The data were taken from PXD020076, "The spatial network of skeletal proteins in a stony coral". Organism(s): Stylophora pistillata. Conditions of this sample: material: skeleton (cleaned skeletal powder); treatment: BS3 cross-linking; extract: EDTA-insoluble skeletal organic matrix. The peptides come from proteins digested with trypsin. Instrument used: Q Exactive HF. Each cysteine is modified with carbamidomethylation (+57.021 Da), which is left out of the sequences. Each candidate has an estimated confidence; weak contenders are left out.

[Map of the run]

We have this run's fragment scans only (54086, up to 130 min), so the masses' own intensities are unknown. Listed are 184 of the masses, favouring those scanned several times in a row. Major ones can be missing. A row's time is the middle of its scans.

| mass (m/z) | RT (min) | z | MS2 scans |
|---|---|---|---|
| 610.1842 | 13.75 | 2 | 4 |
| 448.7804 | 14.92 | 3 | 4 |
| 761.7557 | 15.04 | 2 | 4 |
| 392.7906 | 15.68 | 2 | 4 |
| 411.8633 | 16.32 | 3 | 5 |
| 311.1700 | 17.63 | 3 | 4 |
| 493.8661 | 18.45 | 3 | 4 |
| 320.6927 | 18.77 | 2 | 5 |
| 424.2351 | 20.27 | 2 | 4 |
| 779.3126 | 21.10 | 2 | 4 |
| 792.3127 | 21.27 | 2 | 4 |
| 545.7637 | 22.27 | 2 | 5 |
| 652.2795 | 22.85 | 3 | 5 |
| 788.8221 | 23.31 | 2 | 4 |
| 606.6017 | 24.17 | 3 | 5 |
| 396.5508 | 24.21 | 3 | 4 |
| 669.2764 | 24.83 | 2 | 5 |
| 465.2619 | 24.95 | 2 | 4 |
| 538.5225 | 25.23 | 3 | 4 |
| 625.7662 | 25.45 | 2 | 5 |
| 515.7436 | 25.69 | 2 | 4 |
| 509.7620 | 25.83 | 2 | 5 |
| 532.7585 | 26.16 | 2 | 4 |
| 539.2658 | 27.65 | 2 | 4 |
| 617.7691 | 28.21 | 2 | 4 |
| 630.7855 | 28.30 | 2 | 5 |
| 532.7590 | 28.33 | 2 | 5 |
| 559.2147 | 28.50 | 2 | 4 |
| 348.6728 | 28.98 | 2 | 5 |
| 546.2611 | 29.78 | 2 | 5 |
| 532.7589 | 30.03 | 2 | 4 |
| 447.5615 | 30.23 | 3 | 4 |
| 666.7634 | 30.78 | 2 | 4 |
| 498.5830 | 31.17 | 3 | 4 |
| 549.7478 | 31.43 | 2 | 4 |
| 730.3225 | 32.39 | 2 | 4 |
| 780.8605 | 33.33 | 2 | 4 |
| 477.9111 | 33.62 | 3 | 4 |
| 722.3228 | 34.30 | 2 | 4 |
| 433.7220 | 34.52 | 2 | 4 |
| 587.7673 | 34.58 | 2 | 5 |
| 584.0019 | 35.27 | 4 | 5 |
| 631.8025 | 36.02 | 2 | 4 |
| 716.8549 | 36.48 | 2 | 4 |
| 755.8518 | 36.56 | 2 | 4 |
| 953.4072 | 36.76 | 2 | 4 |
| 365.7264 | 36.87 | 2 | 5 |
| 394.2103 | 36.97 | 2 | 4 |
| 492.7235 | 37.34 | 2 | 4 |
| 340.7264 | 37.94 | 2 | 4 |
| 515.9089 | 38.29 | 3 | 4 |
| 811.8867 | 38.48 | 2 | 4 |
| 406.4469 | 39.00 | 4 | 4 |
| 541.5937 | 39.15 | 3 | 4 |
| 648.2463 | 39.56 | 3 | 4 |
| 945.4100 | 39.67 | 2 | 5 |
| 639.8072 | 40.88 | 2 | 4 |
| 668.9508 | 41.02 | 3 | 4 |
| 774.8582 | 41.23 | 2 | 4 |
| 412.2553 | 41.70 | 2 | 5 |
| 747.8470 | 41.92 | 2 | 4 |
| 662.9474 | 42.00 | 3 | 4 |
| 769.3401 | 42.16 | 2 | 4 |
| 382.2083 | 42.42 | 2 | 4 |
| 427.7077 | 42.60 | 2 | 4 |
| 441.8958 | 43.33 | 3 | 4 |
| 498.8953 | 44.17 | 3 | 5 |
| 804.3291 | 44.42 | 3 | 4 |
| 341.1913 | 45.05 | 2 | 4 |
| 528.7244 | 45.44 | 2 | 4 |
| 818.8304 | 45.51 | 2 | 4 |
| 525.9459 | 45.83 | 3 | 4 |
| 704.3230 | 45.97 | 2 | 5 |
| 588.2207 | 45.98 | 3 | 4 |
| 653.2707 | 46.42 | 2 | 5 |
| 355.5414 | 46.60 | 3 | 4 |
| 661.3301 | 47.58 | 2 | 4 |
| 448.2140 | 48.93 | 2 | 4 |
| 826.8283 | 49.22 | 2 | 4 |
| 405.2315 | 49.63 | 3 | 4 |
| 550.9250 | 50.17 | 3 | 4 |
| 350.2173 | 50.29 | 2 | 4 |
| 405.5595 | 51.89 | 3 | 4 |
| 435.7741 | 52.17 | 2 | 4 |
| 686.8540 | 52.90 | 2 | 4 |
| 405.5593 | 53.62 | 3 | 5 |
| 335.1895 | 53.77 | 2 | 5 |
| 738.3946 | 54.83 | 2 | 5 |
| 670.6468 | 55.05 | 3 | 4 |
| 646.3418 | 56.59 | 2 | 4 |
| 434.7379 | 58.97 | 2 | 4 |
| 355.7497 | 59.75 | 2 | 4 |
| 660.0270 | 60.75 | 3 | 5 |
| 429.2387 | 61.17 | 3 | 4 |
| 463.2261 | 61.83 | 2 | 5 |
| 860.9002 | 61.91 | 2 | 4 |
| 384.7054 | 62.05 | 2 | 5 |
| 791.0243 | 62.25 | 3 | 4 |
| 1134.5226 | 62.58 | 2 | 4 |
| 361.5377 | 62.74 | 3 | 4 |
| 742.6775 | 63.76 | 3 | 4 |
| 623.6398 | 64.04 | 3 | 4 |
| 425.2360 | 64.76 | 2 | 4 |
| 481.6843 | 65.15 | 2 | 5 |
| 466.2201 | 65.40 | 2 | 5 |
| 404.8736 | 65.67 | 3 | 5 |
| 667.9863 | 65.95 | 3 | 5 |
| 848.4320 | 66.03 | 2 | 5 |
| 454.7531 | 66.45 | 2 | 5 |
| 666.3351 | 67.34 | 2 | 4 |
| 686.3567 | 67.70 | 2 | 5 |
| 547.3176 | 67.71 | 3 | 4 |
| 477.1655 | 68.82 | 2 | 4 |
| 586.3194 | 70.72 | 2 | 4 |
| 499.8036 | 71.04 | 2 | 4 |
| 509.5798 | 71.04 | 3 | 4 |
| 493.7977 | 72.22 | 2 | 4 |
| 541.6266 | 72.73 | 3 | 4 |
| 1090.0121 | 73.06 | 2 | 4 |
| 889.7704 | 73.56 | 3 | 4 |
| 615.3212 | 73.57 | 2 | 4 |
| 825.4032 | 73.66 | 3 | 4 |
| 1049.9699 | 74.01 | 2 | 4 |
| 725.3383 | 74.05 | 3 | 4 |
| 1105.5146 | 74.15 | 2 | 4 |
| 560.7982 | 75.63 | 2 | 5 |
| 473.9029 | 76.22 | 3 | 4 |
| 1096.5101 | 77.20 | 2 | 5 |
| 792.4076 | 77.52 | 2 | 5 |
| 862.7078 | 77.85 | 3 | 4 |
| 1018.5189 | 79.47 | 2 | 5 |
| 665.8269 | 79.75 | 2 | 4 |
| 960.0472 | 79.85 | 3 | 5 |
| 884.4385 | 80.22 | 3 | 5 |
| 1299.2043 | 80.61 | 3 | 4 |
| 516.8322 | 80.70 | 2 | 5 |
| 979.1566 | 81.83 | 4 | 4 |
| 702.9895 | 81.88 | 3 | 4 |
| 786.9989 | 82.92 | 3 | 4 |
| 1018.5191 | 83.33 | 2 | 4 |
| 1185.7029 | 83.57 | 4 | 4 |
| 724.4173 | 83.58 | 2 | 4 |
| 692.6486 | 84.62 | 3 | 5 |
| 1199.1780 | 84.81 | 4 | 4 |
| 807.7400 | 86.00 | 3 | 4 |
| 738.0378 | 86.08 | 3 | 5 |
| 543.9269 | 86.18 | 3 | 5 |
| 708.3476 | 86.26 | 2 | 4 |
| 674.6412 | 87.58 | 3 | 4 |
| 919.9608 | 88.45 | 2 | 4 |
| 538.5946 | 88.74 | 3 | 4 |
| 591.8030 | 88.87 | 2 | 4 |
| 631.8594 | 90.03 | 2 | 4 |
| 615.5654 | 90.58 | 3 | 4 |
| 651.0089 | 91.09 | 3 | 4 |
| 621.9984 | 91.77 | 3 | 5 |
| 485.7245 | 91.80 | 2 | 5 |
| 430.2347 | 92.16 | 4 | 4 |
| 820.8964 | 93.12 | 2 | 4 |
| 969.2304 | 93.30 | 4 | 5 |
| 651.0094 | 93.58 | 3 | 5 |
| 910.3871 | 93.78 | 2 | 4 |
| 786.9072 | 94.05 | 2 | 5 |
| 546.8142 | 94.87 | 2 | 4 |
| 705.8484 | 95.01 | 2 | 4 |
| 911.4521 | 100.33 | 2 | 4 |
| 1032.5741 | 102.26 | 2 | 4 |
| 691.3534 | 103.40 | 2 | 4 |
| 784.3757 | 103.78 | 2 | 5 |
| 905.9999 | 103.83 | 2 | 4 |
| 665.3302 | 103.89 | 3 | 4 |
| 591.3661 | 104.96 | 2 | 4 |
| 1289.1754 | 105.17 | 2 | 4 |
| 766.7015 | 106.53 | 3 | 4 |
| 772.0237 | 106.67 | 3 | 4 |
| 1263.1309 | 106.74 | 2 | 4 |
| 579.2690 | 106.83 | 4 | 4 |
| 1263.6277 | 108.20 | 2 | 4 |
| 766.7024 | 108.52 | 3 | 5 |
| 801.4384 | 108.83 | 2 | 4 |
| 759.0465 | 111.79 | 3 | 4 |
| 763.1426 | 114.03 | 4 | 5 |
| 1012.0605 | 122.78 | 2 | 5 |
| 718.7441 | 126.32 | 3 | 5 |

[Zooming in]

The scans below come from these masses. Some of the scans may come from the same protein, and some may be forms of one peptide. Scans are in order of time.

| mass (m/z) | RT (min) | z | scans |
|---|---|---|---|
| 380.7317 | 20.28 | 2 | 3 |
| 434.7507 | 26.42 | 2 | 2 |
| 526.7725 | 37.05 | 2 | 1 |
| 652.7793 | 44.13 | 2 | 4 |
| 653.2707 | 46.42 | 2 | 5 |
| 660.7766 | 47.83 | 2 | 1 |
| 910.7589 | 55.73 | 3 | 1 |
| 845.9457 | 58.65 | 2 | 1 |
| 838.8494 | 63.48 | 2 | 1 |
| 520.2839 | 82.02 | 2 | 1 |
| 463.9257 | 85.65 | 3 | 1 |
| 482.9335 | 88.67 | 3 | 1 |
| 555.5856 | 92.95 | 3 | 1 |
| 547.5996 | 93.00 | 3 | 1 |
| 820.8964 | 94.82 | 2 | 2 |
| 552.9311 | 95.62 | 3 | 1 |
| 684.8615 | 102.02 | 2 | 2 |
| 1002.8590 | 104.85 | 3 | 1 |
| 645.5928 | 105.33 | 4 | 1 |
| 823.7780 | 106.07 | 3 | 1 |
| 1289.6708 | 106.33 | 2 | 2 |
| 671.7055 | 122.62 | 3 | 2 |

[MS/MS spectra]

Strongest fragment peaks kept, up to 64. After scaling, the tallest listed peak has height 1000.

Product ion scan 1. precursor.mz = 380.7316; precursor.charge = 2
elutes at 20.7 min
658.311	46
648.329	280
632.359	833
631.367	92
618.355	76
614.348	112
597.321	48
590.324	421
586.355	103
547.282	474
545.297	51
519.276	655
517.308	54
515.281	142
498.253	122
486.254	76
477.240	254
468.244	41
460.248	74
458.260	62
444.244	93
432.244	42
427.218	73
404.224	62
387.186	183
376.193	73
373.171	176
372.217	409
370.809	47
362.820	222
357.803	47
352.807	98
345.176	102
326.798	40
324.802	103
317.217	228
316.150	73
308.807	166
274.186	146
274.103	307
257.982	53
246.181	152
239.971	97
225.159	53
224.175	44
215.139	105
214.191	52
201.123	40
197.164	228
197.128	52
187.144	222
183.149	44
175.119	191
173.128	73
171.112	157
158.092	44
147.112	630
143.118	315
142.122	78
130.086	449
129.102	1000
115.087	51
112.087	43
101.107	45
First choice: KLSN(deam)AVK 0.99
Source protein: Hemicentin-1 (HMCN1, A0A2B4SKM3)
Peak assignments:
* 147.112 = y1+
* 246.181 = y2+
* 317.217 = y3+
* 432.244 = y4+
* 519.276 = y5+
* 632.359 = y6+
* 444.244 = b4+
* 515.281 = b5+
* 614.348 = b6+
* 129.102 = y1-H2O+
* 130.086 = y1-NH3+
* 224.175 = b2-H2O+
* 225.159 = b2-NH3+
* 427.218 = b4-NH3+
* 498.253 = b5-NH3+
* 597.321 = b6-NH3+
* 101.107 = a1+
* 214.191 = a2+
* 586.355 = a6+
* 372.217 = precursor-NH3++
* 274.103 = internal SN(deam)A
* 316.150 = internal LSN(deam)
* 373.171 = internal SN(deam)AV
* 387.186 = internal LSN(deam)A

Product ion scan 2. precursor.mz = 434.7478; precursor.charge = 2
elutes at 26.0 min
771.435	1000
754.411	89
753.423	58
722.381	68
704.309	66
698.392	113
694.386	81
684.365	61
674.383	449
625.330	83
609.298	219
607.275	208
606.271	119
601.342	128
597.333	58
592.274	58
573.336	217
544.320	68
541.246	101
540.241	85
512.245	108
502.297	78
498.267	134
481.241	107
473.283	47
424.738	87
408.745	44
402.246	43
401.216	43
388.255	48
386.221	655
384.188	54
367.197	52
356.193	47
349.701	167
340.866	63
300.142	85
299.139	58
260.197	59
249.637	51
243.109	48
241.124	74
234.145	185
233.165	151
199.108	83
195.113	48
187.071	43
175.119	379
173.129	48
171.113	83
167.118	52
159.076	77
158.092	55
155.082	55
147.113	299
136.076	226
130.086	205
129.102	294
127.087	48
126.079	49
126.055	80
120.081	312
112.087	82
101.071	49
First choice: PPTANQLK 0.99
Source protein: Hemicentin-1 (HMCN1, A0A2B4SKM3)
Peak assignments:
* 147.113 = y1+
* 260.197 = y2+
* 388.255 = y3+
* 502.297 = y4+
* 573.336 = y5+
* 674.383 = y6+
* 771.435 = y7+
* 386.221 = y7++
* 195.113 = b2+
* 367.197 = b4+
* 481.241 = b5+
* 609.298 = b6+
* 722.381 = b7+
* 129.102 = y1-H2O+
* 130.086 = y1-NH3+
* 753.423 = y7-H2O+
* 754.411 = y7-NH3+
* 592.274 = b6-NH3+
* 167.118 = a2+
* 694.386 = a7+
* 171.113 = internal PT-CO
* 199.108 = internal PT
* 243.109 = internal NQ
* 356.193 = internal NQL
* 384.188 = internal PTAN
* 512.245 = internal PTANQ
* 625.330 = internal PTANQL
* 101.071 = immonium Q

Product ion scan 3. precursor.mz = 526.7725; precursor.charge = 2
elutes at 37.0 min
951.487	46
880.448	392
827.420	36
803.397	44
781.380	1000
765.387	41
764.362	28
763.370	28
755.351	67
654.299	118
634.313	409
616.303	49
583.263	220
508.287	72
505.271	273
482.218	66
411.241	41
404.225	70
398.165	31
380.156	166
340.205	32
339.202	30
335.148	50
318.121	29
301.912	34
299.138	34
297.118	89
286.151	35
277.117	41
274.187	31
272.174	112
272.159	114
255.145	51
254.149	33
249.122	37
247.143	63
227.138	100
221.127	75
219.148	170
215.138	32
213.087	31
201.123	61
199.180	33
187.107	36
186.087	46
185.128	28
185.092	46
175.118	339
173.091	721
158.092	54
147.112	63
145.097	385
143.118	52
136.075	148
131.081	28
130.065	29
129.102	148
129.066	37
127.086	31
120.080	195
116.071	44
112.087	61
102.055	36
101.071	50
First choice: TAVFETTQR 0.99
Source protein: Aminopeptidase (ENPEP, A0A2B4RZZ5)
Peak assignments:
* 175.118 = y1+
* 404.225 = y3+
* 505.271 = y4+
* 634.313 = y5+
* 781.380 = y6+
* 880.448 = y7+
* 951.487 = y8+
* 173.091 = b2+
* 272.159 = b3+
* 158.092 = y1-NH3+
* 286.151 = y2-NH3+
* 616.303 = y5-H2O+
* 763.370 = y6-H2O+
* 254.149 = b3-H2O+
* 145.097 = a2+
* 219.148 = internal VF-CO
* 247.143 = internal VF
* 249.122 = internal FE-CO
* 277.117 = internal FE
* 101.071 = immonium Q
* 102.055 = immonium E
* 112.087 = immonium R-NH3
* 120.080 = immonium F

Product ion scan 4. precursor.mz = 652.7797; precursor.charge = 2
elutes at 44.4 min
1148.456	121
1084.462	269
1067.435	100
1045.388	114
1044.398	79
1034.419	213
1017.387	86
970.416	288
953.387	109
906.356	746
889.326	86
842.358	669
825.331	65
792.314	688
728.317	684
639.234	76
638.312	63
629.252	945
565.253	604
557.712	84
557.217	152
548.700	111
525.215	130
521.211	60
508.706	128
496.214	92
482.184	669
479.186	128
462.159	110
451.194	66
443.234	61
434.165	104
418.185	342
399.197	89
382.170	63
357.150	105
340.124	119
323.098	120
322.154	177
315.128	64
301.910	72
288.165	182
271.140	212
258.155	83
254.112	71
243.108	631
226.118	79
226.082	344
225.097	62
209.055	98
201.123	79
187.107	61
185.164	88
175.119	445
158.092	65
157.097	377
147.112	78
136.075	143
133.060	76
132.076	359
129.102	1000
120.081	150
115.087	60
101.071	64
First choice: GVNQNYFCM(ox)R 0.99
Source protein: Hemicentin-1 (HMCN1, A0A2B4SKM3)
Peak assignments:
* 175.119 = y1+
* 322.154 = y2+
* 482.184 = y3+
* 629.252 = y4+
* 792.314 = y5+
* 906.356 = y6+
* 1034.419 = y7+
* 1148.456 = y8+
* 157.097 = b2+
* 271.140 = b3+
* 399.197 = b4+
* 158.092 = y1-NH3+
* 258.155 = y2-CH4SO+
* 418.185 = y3-CH4SO+
* 565.253 = y4-CH4SO+
* 728.317 = y5-CH4SO+
* 842.358 = y6-CH4SO+
* 889.326 = y6-NH3+
* 970.416 = y7-CH4SO+
* 1017.387 = y7-NH3+
* 1084.462 = y8-CH4SO+
* 254.112 = b3-NH3+
* 382.170 = b4-NH3+
* 496.214 = b5-NH3+
* 129.102 = a2+
* 243.108 = internal NQ
* 357.150 = internal NQN
* 101.071 = immonium Q
* 120.081 = immonium F
* 136.075 = immonium Y

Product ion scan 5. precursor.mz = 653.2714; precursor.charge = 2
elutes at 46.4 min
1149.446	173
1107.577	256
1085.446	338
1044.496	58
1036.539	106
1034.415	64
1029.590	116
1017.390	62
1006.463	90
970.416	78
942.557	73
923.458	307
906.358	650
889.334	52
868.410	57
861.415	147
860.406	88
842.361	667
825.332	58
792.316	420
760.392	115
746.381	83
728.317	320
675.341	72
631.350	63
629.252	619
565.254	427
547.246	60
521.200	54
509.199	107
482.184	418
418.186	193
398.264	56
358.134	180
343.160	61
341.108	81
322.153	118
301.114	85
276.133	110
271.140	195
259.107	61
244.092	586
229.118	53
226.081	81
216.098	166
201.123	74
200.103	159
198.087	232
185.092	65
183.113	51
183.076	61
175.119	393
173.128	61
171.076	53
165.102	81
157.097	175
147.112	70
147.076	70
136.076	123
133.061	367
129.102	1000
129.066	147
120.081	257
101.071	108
Relative to scan 4, this peptide measures about 0.98 Da heavier. Recurring here: that scan's b2+, y1+, y2+, y3+, y4+, y5+, y6+ and y7+. Moved by the same mass: that scan's y8+ to 1149.446.
First choice: GVN(deam)QNYFCM(ox)R 0.85; GVNQ(deam)NYFCM(ox)R 0.10
Too few site-determining ions to place the modification firmly.
Source protein: Hemicentin-1 (HMCN1, A0A2B4SKM3)
Peak assignments (first sequence):
* 175.119 = y1+
* 322.153 = y2+
* 482.184 = y3+
* 629.252 = y4+
* 792.316 = y5+
* 906.358 = y6+
* 1034.415 = y7+
* 1149.446 = y8+
* 157.097 = b2+
* 418.186 = y3-CH4SO+
* 565.254 = y4-CH4SO+
* 728.317 = y5-CH4SO+
* 842.361 = y6-CH4SO+
* 889.334 = y6-NH3+
* 970.416 = y7-CH4SO+
* 1017.390 = y7-NH3+
* 509.199 = y7-NH3++
* 1085.446 = y8-CH4SO+
* 129.102 = a2+
* 343.160 = internal VN(deam)Q
* 358.134 = internal N(deam)QN
* 521.200 = internal N(deam)QNY
* 101.071 = immonium Q
* 120.081 = immonium F
* 136.076 = immonium Y

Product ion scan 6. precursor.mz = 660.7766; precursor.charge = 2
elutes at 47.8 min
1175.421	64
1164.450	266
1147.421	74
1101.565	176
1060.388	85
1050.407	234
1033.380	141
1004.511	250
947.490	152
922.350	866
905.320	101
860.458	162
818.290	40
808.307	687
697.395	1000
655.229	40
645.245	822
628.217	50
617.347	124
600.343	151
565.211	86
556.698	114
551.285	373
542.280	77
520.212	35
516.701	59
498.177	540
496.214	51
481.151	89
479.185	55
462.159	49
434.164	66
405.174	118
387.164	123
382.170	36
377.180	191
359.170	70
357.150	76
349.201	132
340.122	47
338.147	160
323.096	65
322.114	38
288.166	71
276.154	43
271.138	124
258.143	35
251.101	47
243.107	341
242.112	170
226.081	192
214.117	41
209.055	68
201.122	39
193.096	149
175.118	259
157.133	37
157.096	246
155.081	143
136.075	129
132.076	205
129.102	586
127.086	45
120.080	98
Relative to scan 4, this peptide measures about 15.99 Da heavier. Recurring here: that scan's b2+, b3+ and y1+. Moved by the same mass: scan 4's y2+ to 338.147, y3+ to 498.177, y4+ to 645.245, y5+ to 808.307, y6+ to 922.350.
First choice: GVNQNYFCM(diox)R 0.90
Source protein: Hemicentin-1 (HMCN1, A0A2B4SKM3)
Peak assignments:
* 175.118 = y1+
* 338.147 = y2+
* 498.177 = y3+
* 645.245 = y4+
* 808.307 = y5+
* 922.350 = y6+
* 1050.407 = y7+
* 1164.450 = y8+
* 157.096 = b2+
* 271.138 = b3+
* 481.151 = y3-NH3+
* 628.217 = y4-NH3+
* 905.320 = y6-NH3+
* 1033.380 = y7-NH3+
* 1147.421 = y8-NH3+
* 382.170 = b4-NH3+
* 496.214 = b5-NH3+
* 129.102 = a2+
* 214.117 = internal VN
* 243.107 = internal NQ
* 357.150 = internal NQN
* 520.212 = internal NQNY
* 120.080 = immonium F
* 136.075 = immonium Y

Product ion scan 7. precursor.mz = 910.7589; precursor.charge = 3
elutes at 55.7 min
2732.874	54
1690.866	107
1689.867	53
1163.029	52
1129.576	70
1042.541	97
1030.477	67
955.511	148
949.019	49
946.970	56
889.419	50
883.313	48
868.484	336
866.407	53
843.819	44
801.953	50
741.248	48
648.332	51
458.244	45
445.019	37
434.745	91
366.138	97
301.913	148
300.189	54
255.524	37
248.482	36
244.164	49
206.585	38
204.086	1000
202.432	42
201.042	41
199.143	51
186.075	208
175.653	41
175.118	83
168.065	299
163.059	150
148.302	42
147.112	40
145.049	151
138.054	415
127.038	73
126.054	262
First choice: VVTFNSSSPPTANQLK plus an N-glycan near 1038 Da; its composition is open, taking the precursor as the M+2 isotope peak 0.90
Source protein: Hemicentin-1 (HMCN1, A0A2B4SKM3)
Peak assignments:
* 147.112 = y1+
* 868.484 = y8+
* 434.745 = y8++
* 955.511 = y9+
* 1042.541 = y10+
* 1129.576 = y11+
* 199.143 = b2+
* 300.189 = b3+
* 648.332 = b6+
* 138.054 = oxonium HexNAc fragment
* 168.065 = oxonium HexNAc-2H2O
* 186.075 = oxonium HexNAc-H2O
* 204.086 = oxonium HexNAc
* 366.138 = oxonium HexHexNAc
* 946.970 = Y1++
* 1689.867 = Y0+
* 1690.866 = Y0+ 13C

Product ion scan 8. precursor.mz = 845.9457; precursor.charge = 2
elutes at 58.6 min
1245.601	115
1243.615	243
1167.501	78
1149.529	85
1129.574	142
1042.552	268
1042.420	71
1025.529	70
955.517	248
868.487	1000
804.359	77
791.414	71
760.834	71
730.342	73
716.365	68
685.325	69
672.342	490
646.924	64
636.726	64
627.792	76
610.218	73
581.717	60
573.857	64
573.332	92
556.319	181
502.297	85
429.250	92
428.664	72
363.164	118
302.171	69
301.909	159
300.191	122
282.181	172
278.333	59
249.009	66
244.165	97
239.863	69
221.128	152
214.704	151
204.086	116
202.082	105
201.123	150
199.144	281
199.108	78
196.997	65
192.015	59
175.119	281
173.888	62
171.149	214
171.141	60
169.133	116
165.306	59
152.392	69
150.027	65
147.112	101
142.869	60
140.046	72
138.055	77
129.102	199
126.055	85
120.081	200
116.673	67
First choice: VVTFNSSSPPTANQLK isolated at M+1 0.99
Source protein: Hemicentin-1 (HMCN1, A0A2B4SKM3)
Peak assignments:
* 147.112 = y1+
* 502.297 = y4+
* 573.332 = y5+
* 868.487 = y8+
* 955.517 = y9+
* 1042.552 = y10+
* 1129.574 = y11+
* 1243.615 = y12+
* 199.144 = b2+
* 300.191 = b3+
* 129.102 = y1-H2O+
* 1025.529 = y10-NH3+
* 282.181 = b3-H2O+
* 429.250 = b4-H2O+
* 171.149 = a2+
* 199.108 = internal PT
* 201.123 = internal VT
* 202.082 = internal NS
* 363.164 = internal TFN
* 120.081 = immonium F

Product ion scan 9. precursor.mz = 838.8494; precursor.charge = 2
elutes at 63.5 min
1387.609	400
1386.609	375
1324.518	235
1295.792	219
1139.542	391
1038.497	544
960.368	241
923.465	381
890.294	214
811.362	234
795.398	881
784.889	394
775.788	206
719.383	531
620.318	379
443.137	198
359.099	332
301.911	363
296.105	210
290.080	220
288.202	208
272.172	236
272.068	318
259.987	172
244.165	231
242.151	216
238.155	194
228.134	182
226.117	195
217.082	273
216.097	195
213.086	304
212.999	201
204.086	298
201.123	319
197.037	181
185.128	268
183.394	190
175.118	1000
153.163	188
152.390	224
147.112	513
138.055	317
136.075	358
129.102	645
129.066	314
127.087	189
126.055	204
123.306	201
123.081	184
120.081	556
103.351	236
First choice: ECSCTDGFVTCAIR isolated at M+1 0.99
Source protein: Chordin-like protein 1 (CHRDL1, A0A2B4SJD9)
Peak assignments:
* 175.118 = y1+
* 288.202 = y2+
* 620.318 = y5+
* 719.383 = y6+
* 923.465 = y8+
* 1038.497 = y9+
* 1139.542 = y10+
* 1386.609 = y12+
* 290.080 = b2+
* 272.068 = b2-H2O+
* 359.099 = b3-H2O+
* 120.081 = immonium F
* 1387.609 = y12+ 13C

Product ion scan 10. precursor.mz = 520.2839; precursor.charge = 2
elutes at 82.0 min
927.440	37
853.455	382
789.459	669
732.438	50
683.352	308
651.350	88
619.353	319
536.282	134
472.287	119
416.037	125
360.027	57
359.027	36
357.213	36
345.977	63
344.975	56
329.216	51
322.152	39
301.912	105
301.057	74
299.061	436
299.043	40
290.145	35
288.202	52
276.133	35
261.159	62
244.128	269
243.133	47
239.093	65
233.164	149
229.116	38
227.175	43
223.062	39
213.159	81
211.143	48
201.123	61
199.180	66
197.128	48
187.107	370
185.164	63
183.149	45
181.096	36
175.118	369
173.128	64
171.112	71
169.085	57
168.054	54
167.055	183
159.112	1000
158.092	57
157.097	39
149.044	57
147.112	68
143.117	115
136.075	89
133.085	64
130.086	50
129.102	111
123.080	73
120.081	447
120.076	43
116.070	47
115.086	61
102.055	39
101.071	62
First choice: SVGLFTLM(ox)R 0.99
Source protein: a variant or close relative of Hemicentin-1 (HMCN1, A0A2B4SKM3)
Peak assignments:
* 175.118 = y1+
* 322.152 = y2+
* 536.282 = y4+
* 683.352 = y5+
* 853.455 = y7+
* 187.107 = b2+
* 244.128 = b3+
* 357.213 = b4+
* 158.092 = y1-NH3+
* 472.287 = y4-CH4SO+
* 619.353 = y5-CH4SO+
* 732.438 = y6-CH4SO+
* 789.459 = y7-CH4SO+
* 159.112 = a2+
* 329.216 = a4+
* 129.102 = internal VG-CO
* 143.117 = internal GL-CO
* 157.097 = internal VG
* 171.112 = internal GL
* 233.164 = internal LF-CO
* 261.159 = internal LF
* 120.081 = immonium F

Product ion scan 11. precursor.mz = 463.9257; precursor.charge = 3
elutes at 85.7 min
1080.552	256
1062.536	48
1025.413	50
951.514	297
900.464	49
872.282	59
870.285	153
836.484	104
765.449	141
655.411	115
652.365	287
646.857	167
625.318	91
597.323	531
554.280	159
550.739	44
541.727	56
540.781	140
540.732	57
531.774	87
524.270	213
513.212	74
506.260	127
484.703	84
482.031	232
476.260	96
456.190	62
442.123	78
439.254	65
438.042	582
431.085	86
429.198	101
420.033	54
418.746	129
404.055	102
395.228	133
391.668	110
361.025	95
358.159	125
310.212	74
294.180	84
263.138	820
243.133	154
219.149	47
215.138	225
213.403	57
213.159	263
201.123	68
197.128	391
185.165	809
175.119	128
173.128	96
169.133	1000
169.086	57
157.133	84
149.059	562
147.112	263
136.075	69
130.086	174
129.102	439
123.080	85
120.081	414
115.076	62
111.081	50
First choice: PVLEDALKETFK 0.99
Source protein: Hemicentin-1 (HMCN1, A0A2B4SKM3)
Peak assignments:
* 147.112 = y1+
* 294.180 = y2+
* 395.228 = y3+
* 524.270 = y4+
* 652.365 = y5+
* 765.449 = y6+
* 836.484 = y7+
* 418.746 = y7++
* 951.514 = y8+
* 476.260 = y8++
* 1080.552 = y9+
* 540.781 = y9++
* 597.323 = y10++
* 646.857 = y11++
* 197.128 = b2+
* 310.212 = b3+
* 439.254 = b4+
* 554.280 = b5+
* 625.318 = b6+
* 129.102 = y1-H2O+
* 130.086 = y1-NH3+
* 506.260 = y4-H2O+
* 1062.536 = y9-H2O+
* 531.774 = y9-H2O++
* 169.133 = a2+
* 185.165 = internal VL-CO
* 213.159 = internal VL
* 215.138 = internal LE-CO
* 243.133 = internal LE
* 358.159 = internal LED
* 429.198 = internal LEDA
* 120.081 = immonium F

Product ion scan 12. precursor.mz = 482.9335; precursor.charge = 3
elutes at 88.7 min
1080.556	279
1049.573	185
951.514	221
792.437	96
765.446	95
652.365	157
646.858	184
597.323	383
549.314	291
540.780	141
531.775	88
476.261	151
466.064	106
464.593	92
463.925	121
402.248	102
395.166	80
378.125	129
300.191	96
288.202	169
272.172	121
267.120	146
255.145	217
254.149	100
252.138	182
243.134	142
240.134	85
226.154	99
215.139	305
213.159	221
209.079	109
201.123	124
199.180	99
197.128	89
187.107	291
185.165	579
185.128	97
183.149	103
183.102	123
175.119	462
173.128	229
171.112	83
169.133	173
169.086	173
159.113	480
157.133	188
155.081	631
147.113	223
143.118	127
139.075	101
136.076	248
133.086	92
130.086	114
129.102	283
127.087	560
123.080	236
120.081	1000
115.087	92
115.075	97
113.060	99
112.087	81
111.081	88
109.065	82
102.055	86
Against scan 11, this peptide measures about 57.02 Da heavier. Shared peaks include scan 11's y5+, y6+, y8+, y8++, y9+, y9++, y10++ and y11++. Shifted by that mass: scan 11's b2+ to 254.149 (b3+ here).
First choice: GPVLEDALKETFK 0.99
Source protein: Hemicentin-1 (HMCN1, A0A2B4SKM3)
Peak assignments:
* 147.113 = y1+
* 652.365 = y5+
* 765.446 = y6+
* 951.514 = y8+
* 476.261 = y8++
* 1080.556 = y9+
* 540.780 = y9++
* 597.323 = y10++
* 646.858 = y11++
* 463.925 = y12+++
* 155.081 = b2+
* 254.149 = b3+
* 129.102 = y1-H2O+
* 130.086 = y1-NH3+
* 531.775 = y9-H2O++
* 127.087 = a2+
* 226.154 = a3+
* 102.055 = immonium E
* 120.081 = immonium F

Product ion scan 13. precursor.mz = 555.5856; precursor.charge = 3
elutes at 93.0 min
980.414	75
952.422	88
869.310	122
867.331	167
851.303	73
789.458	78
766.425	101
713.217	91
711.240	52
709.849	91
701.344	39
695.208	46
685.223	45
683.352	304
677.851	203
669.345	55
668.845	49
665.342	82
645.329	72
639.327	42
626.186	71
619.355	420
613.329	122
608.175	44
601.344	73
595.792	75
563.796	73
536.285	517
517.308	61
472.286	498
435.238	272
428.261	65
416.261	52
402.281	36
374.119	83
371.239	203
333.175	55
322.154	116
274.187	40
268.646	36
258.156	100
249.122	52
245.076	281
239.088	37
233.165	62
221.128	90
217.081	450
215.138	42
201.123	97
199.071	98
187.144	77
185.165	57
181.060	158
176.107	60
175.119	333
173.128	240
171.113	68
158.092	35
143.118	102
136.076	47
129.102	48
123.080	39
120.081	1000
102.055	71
Relative to scan 10, the neutral mass is about 625.18 Da heavier. Recurring here: that scan's y1+, y2+, y4+ and y5+. Moved by the same mass: that scan's b3+ to 869.310 (b8+ here).
First choice: DEEVESVGLFTLM(ox)R + an aluminium ion in place of three protons (+23.958 Da) (site open) 0.90
Source protein: a variant or close relative of Hemicentin-1 (HMCN1, A0A2B4SKM3)
Peak assignments:
* 175.119 = y1+
* 322.154 = y2+
* 435.238 = y3+
* 536.285 = y4+
* 268.646 = y4++
* 683.352 = y5+
* 245.076 = b2+
* 374.119 = b3+
* 626.186 = b5+
* 713.217 = b6+
* 869.310 = b8+
* 158.092 = y1-NH3+
* 258.156 = y2-CH4SO+
* 371.239 = y3-CH4SO+
* 472.286 = y4-CH4SO+
* 619.355 = y5-CH4SO+
* 665.342 = y5-H2O+
* 333.175 = y5-H2O++
* 789.458 = y7-CH4SO+
* 608.175 = b5-H2O+
* 695.208 = b6-H2O+
* 851.303 = b8-H2O+
* 217.081 = a2+
* 685.223 = a6+
* 143.118 = internal GL-CO
* 171.113 = internal GL
* 187.144 = internal TL-CO
* 215.138 = internal TL
* 221.128 = internal FT-CO
* 249.122 = internal FT
* 102.055 = immonium E
* 120.081 = immonium F

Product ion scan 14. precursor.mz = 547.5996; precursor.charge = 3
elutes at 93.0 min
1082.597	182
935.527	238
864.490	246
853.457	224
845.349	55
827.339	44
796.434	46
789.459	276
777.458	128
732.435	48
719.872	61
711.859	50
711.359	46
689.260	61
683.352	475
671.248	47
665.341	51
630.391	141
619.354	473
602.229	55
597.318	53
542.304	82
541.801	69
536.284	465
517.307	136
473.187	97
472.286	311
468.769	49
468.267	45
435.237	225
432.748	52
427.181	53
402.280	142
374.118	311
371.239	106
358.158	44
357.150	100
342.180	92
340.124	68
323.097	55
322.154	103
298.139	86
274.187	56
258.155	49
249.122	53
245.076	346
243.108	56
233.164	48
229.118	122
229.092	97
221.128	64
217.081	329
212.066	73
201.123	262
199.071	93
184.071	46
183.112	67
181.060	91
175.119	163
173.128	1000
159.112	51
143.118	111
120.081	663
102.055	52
Compared with scan 13, the neutral mass is about 23.96 Da lighter. The peaks in common include scan 13's b2+, b3+, y1+, y2+, y3+, y4+ and y5+. Shifted by that mass: scan 13's b5+ to 602.229, b6+ to 689.260, b8+ to 845.349.
First choice: DEEVESVGLFTLM(ox)R 0.99
Source protein: a variant or close relative of Hemicentin-1 (HMCN1, A0A2B4SKM3)
Peak assignments:
* 175.119 = y1+
* 322.154 = y2+
* 435.237 = y3+
* 536.284 = y4+
* 683.352 = y5+
* 342.180 = y5++
* 796.434 = y6+
* 853.457 = y7+
* 245.076 = b2+
* 374.118 = b3+
* 473.187 = b4+
* 602.229 = b5+
* 689.260 = b6+
* 845.349 = b8+
* 258.155 = y2-CH4SO+
* 371.239 = y3-CH4SO+
* 472.286 = y4-CH4SO+
* 619.354 = y5-CH4SO+
* 665.341 = y5-H2O+
* 732.435 = y6-CH4SO+
* 789.459 = y7-CH4SO+
* 671.248 = b6-H2O+
* 827.339 = b8-H2O+
* 217.081 = a2+
* 221.128 = internal FT-CO
* 229.118 = internal EV
* 249.122 = internal FT
* 358.158 = internal EEV
* 102.055 = immonium E
* 120.081 = immonium F
Apparently also in the isolation window: SLNNQFASFIDKVR (3+), giving b2+ 201.123, y2+ 274.187, y3+ 402.280, y4+ 517.307, y5+ 630.391, y6+ 777.458, y7+ 864.490, y8+ 935.527, y9+ 1082.597

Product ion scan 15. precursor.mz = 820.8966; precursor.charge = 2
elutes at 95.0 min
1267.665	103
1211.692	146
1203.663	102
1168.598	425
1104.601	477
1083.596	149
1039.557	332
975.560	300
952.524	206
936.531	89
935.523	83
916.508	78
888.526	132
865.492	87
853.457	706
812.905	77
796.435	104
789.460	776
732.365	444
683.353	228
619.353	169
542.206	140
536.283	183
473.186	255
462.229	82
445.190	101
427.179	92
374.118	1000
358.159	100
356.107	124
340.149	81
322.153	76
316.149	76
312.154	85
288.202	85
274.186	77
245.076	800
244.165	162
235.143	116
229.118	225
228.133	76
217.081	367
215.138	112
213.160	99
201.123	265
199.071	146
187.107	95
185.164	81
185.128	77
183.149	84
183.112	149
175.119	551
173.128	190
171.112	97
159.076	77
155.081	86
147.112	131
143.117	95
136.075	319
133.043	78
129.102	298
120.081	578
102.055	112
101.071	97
The same neutral mass as scan 14, at another charge, but 2 min later. Shared peaks include scan 14's b3+, b4+, y1+, y2+, y4+, y5+, y6+ and y7+.
First choice: DEEVESVGLFTLM(ox)R 0.99
Source protein: a variant or close relative of Hemicentin-1 (HMCN1, A0A2B4SKM3)
Peak assignments:
* 175.119 = y1+
* 322.153 = y2+
* 536.283 = y4+
* 683.353 = y5+
* 796.435 = y6+
* 853.457 = y7+
* 952.524 = y8+
* 1039.557 = y9+
* 1168.598 = y10+
* 1267.665 = y11+
* 245.076 = b2+
* 374.118 = b3+
* 473.186 = b4+
* 619.353 = y5-CH4SO+
* 789.460 = y7-CH4SO+
* 888.526 = y8-CH4SO+
* 975.560 = y9-CH4SO+
* 1104.601 = y10-CH4SO+
* 1203.663 = y11-CH4SO+
* 356.107 = b3-H2O+
* 217.081 = a2+
* 445.190 = a4+
* 143.117 = internal GL-CO
* 171.112 = internal GL
* 187.107 = internal SV
* 201.123 = internal EV-CO
* 215.138 = internal TL
* 229.118 = internal EV
* 316.149 = internal VES
* 340.149 = internal EEV-H2O
* 358.159 = internal EEV
* 102.055 = immonium E
* 120.081 = immonium F

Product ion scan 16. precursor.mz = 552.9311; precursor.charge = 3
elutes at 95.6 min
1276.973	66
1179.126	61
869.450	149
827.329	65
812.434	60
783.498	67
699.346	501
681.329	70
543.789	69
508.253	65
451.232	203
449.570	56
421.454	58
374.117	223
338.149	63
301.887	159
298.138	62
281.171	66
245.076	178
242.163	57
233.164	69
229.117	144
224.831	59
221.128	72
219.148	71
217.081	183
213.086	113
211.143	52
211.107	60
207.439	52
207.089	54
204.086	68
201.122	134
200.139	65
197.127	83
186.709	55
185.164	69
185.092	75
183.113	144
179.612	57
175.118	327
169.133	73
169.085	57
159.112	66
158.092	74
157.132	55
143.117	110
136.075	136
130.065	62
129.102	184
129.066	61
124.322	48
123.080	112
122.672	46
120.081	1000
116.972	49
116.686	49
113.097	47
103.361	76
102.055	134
Against scan 15, this peptide measures about 15.99 Da heavier. Recurring here: scan 15's b2+, b3+ and y1+. Moved by the same mass: that scan's y2+ to 338.149, y5+ to 699.346, y6+ to 812.434, y7+ to 869.450.
First choice: DEEVESVGLFTLM(diox)R 0.90
Source protein: a variant or close relative of Hemicentin-1 (HMCN1, A0A2B4SKM3)
Peak assignments:
* 175.118 = y1+
* 338.149 = y2+
* 451.232 = y3+
* 699.346 = y5+
* 812.434 = y6+
* 869.450 = y7+
* 245.076 = b2+
* 374.117 = b3+
* 158.092 = y1-NH3+
* 681.329 = y5-H2O+
* 217.081 = a2+
* 201.122 = internal EV-CO
* 211.107 = internal EV-H2O
* 229.117 = internal EV
* 102.055 = immonium E
* 120.081 = immonium F

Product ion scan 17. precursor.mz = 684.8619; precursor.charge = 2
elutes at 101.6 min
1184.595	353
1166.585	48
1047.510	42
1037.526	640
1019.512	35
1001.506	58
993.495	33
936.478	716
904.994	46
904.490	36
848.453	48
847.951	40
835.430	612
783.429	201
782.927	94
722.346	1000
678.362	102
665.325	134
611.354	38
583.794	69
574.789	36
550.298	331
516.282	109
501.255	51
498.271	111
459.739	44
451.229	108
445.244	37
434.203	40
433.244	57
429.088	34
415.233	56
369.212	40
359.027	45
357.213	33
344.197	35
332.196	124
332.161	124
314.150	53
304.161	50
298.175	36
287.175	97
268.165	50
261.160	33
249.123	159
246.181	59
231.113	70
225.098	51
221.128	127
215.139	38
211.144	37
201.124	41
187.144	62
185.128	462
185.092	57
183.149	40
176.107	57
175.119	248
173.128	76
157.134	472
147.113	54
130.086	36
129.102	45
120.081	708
First choice: ALFTTLGDVFER 0.99
Source protein: Deleted in malignant brain tumors 1 protein (DMBT1, A0A2B4S8Z0)
Peak assignments:
* 175.119 = y1+
* 304.161 = y2+
* 451.229 = y3+
* 550.298 = y4+
* 665.325 = y5+
* 722.346 = y6+
* 835.430 = y7+
* 936.478 = y8+
* 1037.526 = y9+
* 1184.595 = y10+
* 185.128 = b2+
* 332.196 = b3+
* 433.244 = b4+
* 434.203 = y3-NH3+
* 459.739 = y8-H2O++
* 1019.512 = y9-H2O+
* 1166.585 = y10-H2O+
* 583.794 = y10-H2O++
* 415.233 = b4-H2O+
* 516.282 = b5-H2O+
* 157.134 = a2+
* 187.144 = internal TL-CO
* 215.139 = internal TL
* 221.128 = internal FT-CO
* 231.113 = internal FT-H2O
* 249.123 = internal FT
* 261.160 = internal LF
* 120.081 = immonium F

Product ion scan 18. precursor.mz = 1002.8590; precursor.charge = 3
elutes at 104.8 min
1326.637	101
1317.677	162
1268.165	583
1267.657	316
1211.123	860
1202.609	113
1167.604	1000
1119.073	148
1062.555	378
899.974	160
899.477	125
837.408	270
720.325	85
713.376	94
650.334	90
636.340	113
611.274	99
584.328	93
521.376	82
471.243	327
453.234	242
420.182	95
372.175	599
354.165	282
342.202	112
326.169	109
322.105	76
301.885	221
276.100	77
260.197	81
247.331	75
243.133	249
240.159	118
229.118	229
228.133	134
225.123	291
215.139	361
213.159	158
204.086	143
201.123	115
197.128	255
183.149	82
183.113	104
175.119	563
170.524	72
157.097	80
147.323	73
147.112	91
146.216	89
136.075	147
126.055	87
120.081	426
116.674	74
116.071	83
First choice: ELEVISPNPLDVISTNVNEIPERVGDR isolated at M+2 0.90
Source protein: Hemicentin-1 (HMCN1, A0A2B4SKM3)
Peak assignments:
* 175.119 = y1+
* 899.477 = y16++
* 1119.073 = y20++
* 1167.604 = y21++
* 1211.123 = y22++
* 1267.657 = y23++
* 243.133 = b2+
* 372.175 = b3+
* 471.243 = b4+
* 584.328 = b5+
* 1202.609 = y22-NH3++
* 225.123 = b2-H2O+
* 354.165 = b3-H2O+
* 453.234 = b4-H2O+
* 215.139 = a2+
* 157.097 = internal VG
* 183.113 = internal IS-H2O
* 201.123 = internal IS
* 213.159 = internal VI
* 229.118 = internal EV
* 326.169 = internal PLD
* 342.202 = internal LEV
* 899.974 = y16++ 13C
* 1268.165 = y23++ 13C

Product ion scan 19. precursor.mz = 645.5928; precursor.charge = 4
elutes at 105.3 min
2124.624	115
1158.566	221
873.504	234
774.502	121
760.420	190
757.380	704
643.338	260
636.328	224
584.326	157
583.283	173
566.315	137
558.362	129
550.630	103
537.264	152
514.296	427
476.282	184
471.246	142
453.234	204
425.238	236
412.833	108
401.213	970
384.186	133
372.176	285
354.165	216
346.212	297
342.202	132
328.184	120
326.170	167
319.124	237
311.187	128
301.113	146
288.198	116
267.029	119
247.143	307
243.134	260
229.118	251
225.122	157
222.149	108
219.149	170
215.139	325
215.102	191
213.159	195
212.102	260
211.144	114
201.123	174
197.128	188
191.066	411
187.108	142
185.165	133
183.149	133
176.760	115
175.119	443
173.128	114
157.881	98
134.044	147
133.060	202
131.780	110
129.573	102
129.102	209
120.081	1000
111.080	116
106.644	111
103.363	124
First choice: ELEVISPNPLDVISTNVNEIPER isolated at M+2 0.99
Source protein: Hemicentin-1 (HMCN1, A0A2B4SKM3)
Peak assignments:
* 175.119 = y1+
* 401.213 = y3+
* 514.296 = y4+
* 643.338 = y5+
* 757.380 = y6+
* 1158.566 = y10+
* 636.328 = y11++
* 243.134 = b2+
* 372.176 = b3+
* 471.246 = b4+
* 584.326 = b5+
* 384.186 = y3-NH3+
* 225.122 = b2-H2O+
* 354.165 = b3-H2O+
* 453.234 = b4-H2O+
* 566.315 = b5-H2O+
* 215.139 = a2+
* 326.170 = internal PLD
* 328.184 = internal LDV
* 342.202 = internal LEV
* 425.238 = internal PLDV
* 537.264 = internal PNPLD

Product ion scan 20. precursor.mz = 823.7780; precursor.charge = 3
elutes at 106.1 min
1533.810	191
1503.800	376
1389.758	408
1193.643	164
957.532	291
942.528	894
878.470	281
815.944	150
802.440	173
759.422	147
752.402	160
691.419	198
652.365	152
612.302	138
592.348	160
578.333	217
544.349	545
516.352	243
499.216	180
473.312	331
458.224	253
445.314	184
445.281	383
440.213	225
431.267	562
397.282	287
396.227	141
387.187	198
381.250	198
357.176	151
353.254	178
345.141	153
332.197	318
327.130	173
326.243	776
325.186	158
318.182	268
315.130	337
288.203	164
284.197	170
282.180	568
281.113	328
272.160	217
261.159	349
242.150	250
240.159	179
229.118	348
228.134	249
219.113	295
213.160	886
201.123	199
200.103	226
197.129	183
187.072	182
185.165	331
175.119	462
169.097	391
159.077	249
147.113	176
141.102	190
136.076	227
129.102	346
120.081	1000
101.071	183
Relative to scan 11, the neutral mass is about 1079.56 Da heavier. Recurring here: scan 11's y1+ and y5+. Moved by the same mass: scan 11's b3+ to 1389.758 (b15+ here).
First choice: SAIDAQPALVGGPVLEDALKETFK 0.90
Source protein: Hemicentin-1 (HMCN1, A0A2B4SKM3)
Peak assignments:
* 147.113 = y1+
* 652.365 = y5+
* 1193.643 = y10+
* 1503.800 = y14+
* 752.402 = y14++
* 942.528 = y18++
* 159.077 = b2+
* 272.160 = b3+
* 387.187 = b4+
* 458.224 = b5+
* 1389.758 = b15+
* 129.102 = y1-H2O+
* 440.213 = b5-H2O+
* 282.180 = internal PAL
* 284.197 = internal ALV
* 315.130 = internal DAQ
* 381.250 = internal PALV
* 101.071 = immonium Q
* 120.081 = immonium F

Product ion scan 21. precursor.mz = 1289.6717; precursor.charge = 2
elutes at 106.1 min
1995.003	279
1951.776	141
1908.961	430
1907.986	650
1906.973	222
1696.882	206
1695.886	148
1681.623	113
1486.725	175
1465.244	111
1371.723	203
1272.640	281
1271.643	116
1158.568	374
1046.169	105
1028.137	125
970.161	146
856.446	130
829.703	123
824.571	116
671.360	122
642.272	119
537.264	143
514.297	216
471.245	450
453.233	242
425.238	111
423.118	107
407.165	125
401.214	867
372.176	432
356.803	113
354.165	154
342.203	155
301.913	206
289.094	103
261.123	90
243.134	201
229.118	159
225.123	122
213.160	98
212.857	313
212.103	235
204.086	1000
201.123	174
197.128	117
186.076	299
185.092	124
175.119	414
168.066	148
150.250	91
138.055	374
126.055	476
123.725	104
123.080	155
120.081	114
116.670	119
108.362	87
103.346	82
First choice: ELEVISPNPLDVISTN(deam)VNEIPER 0.25
Source protein: Hemicentin-1 (HMCN1, A0A2B4SKM3), if the peptide is right
Peak assignments:
* 175.119 = y1+
* 401.214 = y3+
* 514.297 = y4+
* 856.446 = y7+
* 1272.640 = y11+
* 1371.723 = y12+
* 1486.725 = y13+
* 1696.882 = y15+
* 1907.986 = y17+
* 1995.003 = y18+
* 243.134 = b2+
* 372.176 = b3+
* 471.245 = b4+
* 671.360 = b6+
* 225.123 = b2-H2O+
* 354.165 = b3-H2O+
* 453.233 = b4-H2O+
* 342.203 = internal LEV
* 425.238 = internal PLDV
* 537.264 = internal PNPLD

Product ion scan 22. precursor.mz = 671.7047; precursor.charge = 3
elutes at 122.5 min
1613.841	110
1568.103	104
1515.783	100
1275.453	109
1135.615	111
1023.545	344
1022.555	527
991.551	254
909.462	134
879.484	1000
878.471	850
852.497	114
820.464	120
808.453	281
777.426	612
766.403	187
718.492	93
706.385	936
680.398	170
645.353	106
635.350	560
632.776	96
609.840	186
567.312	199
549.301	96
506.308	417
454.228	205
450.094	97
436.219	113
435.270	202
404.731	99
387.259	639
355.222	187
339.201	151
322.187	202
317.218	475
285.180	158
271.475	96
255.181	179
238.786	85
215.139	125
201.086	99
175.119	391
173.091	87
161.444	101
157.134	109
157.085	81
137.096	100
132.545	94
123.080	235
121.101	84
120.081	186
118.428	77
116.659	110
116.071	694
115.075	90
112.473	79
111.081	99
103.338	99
First choice: VPGAIDLEAK(fo)LTAAEALFR 0.85; (fo)-VPGAIDLEAKLTAAEALFR 0.05
Too few site-determining ions to place the modification firmly.
Source protein: a variant or close relative of Hemicentin-1 (HMCN1, A0A2B4SKM3)
Peak assignments (first sequence):
* 175.119 = y1+
* 322.187 = y2+
* 435.270 = y3+
* 506.308 = y4+
* 635.350 = y5+
* 706.385 = y6+
* 777.426 = y7+
* 878.471 = y8+
* 991.551 = y9+
* 609.840 = y11++
* 1022.555 = b10+
* 645.353 = b13-H2O++
* 173.091 = internal TA
* 201.086 = internal EA
* 215.139 = internal LT
* 339.201 = internal PGAI
* 454.228 = internal PGAID
* 567.312 = internal PGAIDL
* 120.081 = immonium F

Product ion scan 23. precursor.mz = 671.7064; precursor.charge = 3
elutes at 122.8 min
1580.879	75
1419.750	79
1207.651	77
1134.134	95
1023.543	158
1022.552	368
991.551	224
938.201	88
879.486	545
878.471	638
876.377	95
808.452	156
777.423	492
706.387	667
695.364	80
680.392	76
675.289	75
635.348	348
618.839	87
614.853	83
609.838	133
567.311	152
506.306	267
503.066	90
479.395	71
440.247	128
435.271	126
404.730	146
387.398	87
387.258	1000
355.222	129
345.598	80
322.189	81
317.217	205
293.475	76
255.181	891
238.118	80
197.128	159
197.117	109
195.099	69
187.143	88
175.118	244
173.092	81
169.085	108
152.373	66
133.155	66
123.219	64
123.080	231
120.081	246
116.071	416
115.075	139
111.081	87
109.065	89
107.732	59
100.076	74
Same precursor as scan 22 and at about the same time. The peaks in common include that scan's y3+, y4+, y5+, y6+, y7+, y8+, y9+ and y11++.
First choice: VPGAIDLEAK(fo)LTAAEALFR 0.90
Source protein: a variant or close relative of Hemicentin-1 (HMCN1, A0A2B4SKM3)
Peak assignments:
* 175.118 = y1+
* 322.189 = y2+
* 435.271 = y3+
* 506.306 = y4+
* 635.348 = y5+
* 706.387 = y6+
* 777.423 = y7+
* 878.471 = y8+
* 991.551 = y9+
* 609.838 = y11++
* 197.128 = b2+
* 1022.552 = b10+
* 618.839 = b12++
* 567.311 = internal PGAIDL
* 120.081 = immonium F

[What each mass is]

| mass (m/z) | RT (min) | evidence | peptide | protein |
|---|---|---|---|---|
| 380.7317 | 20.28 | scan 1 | KLSN(deam)AVK | HMCN1 |
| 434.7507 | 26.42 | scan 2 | PPTANQLK | HMCN1 |
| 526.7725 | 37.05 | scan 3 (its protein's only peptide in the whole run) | TAVFETTQR | ENPEP (rests on one peptide) |
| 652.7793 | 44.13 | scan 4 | GVNQNYFCM(ox)R | HMCN1 |
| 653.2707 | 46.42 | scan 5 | GVN(deam)QNYFCM(ox)R (site uncertain) | HMCN1 |
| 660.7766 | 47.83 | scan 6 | GVNQNYFCM(diox)R | HMCN1 |
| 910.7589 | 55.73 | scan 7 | VVTFNSSSPPTANQLK plus an N-glycan near 1038 Da; its composition is open, taking the precursor as the M+2 isotope peak | HMCN1 |
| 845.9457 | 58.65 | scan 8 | VVTFNSSSPPTANQLK isolated at M+1 | HMCN1 |
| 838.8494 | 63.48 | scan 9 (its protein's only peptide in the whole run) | ECSCTDGFVTCAIR isolated at M+1 | CHRDL1 (rests on one peptide) |
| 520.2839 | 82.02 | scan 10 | SVGLFTLM(ox)R | a variant or close relative of HMCN1 |
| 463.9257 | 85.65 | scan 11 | PVLEDALKETFK | HMCN1 |
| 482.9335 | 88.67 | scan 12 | GPVLEDALKETFK | HMCN1 |
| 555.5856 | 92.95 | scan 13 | DEEVESVGLFTLM(ox)R plus an aluminium ion in place of three protons (+23.958 Da), site not determined | a variant or close relative of HMCN1 |
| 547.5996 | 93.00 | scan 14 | DEEVESVGLFTLM(ox)R | a variant or close relative of HMCN1 |
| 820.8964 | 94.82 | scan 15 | DEEVESVGLFTLM(ox)R | a variant or close relative of HMCN1 |
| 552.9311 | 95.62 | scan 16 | DEEVESVGLFTLM(diox)R | a variant or close relative of HMCN1 |
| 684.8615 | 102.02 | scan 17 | ALFTTLGDVFER | DMBT1 |
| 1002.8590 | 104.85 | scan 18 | ELEVISPNPLDVISTNVNEIPERVGDR isolated at M+2 | HMCN1 |
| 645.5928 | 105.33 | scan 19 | ELEVISPNPLDVISTNVNEIPER isolated at M+2 | HMCN1 |
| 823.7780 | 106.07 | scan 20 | SAIDAQPALVGGPVLEDALKETFK | HMCN1 |
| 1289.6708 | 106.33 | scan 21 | ELEVISPNPLDVISTN(deam)VNEIPER (only a guess) | HMCN1, if the peptide is right |
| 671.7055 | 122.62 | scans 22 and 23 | VPGAIDLEAK(fo)LTAAEALFR | a variant or close relative of HMCN1 |

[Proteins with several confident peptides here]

- Scans 1, 2, 4, 5, 6, 7, 8, 10, 11, 12, 13, 14, 15, 16, 18, 19, 20, 22 and 23: 12 peptides of Hemicentin-1 (HMCN1, A0A2B4SKM3) or of its close relatives. Scan 21 may belong here too.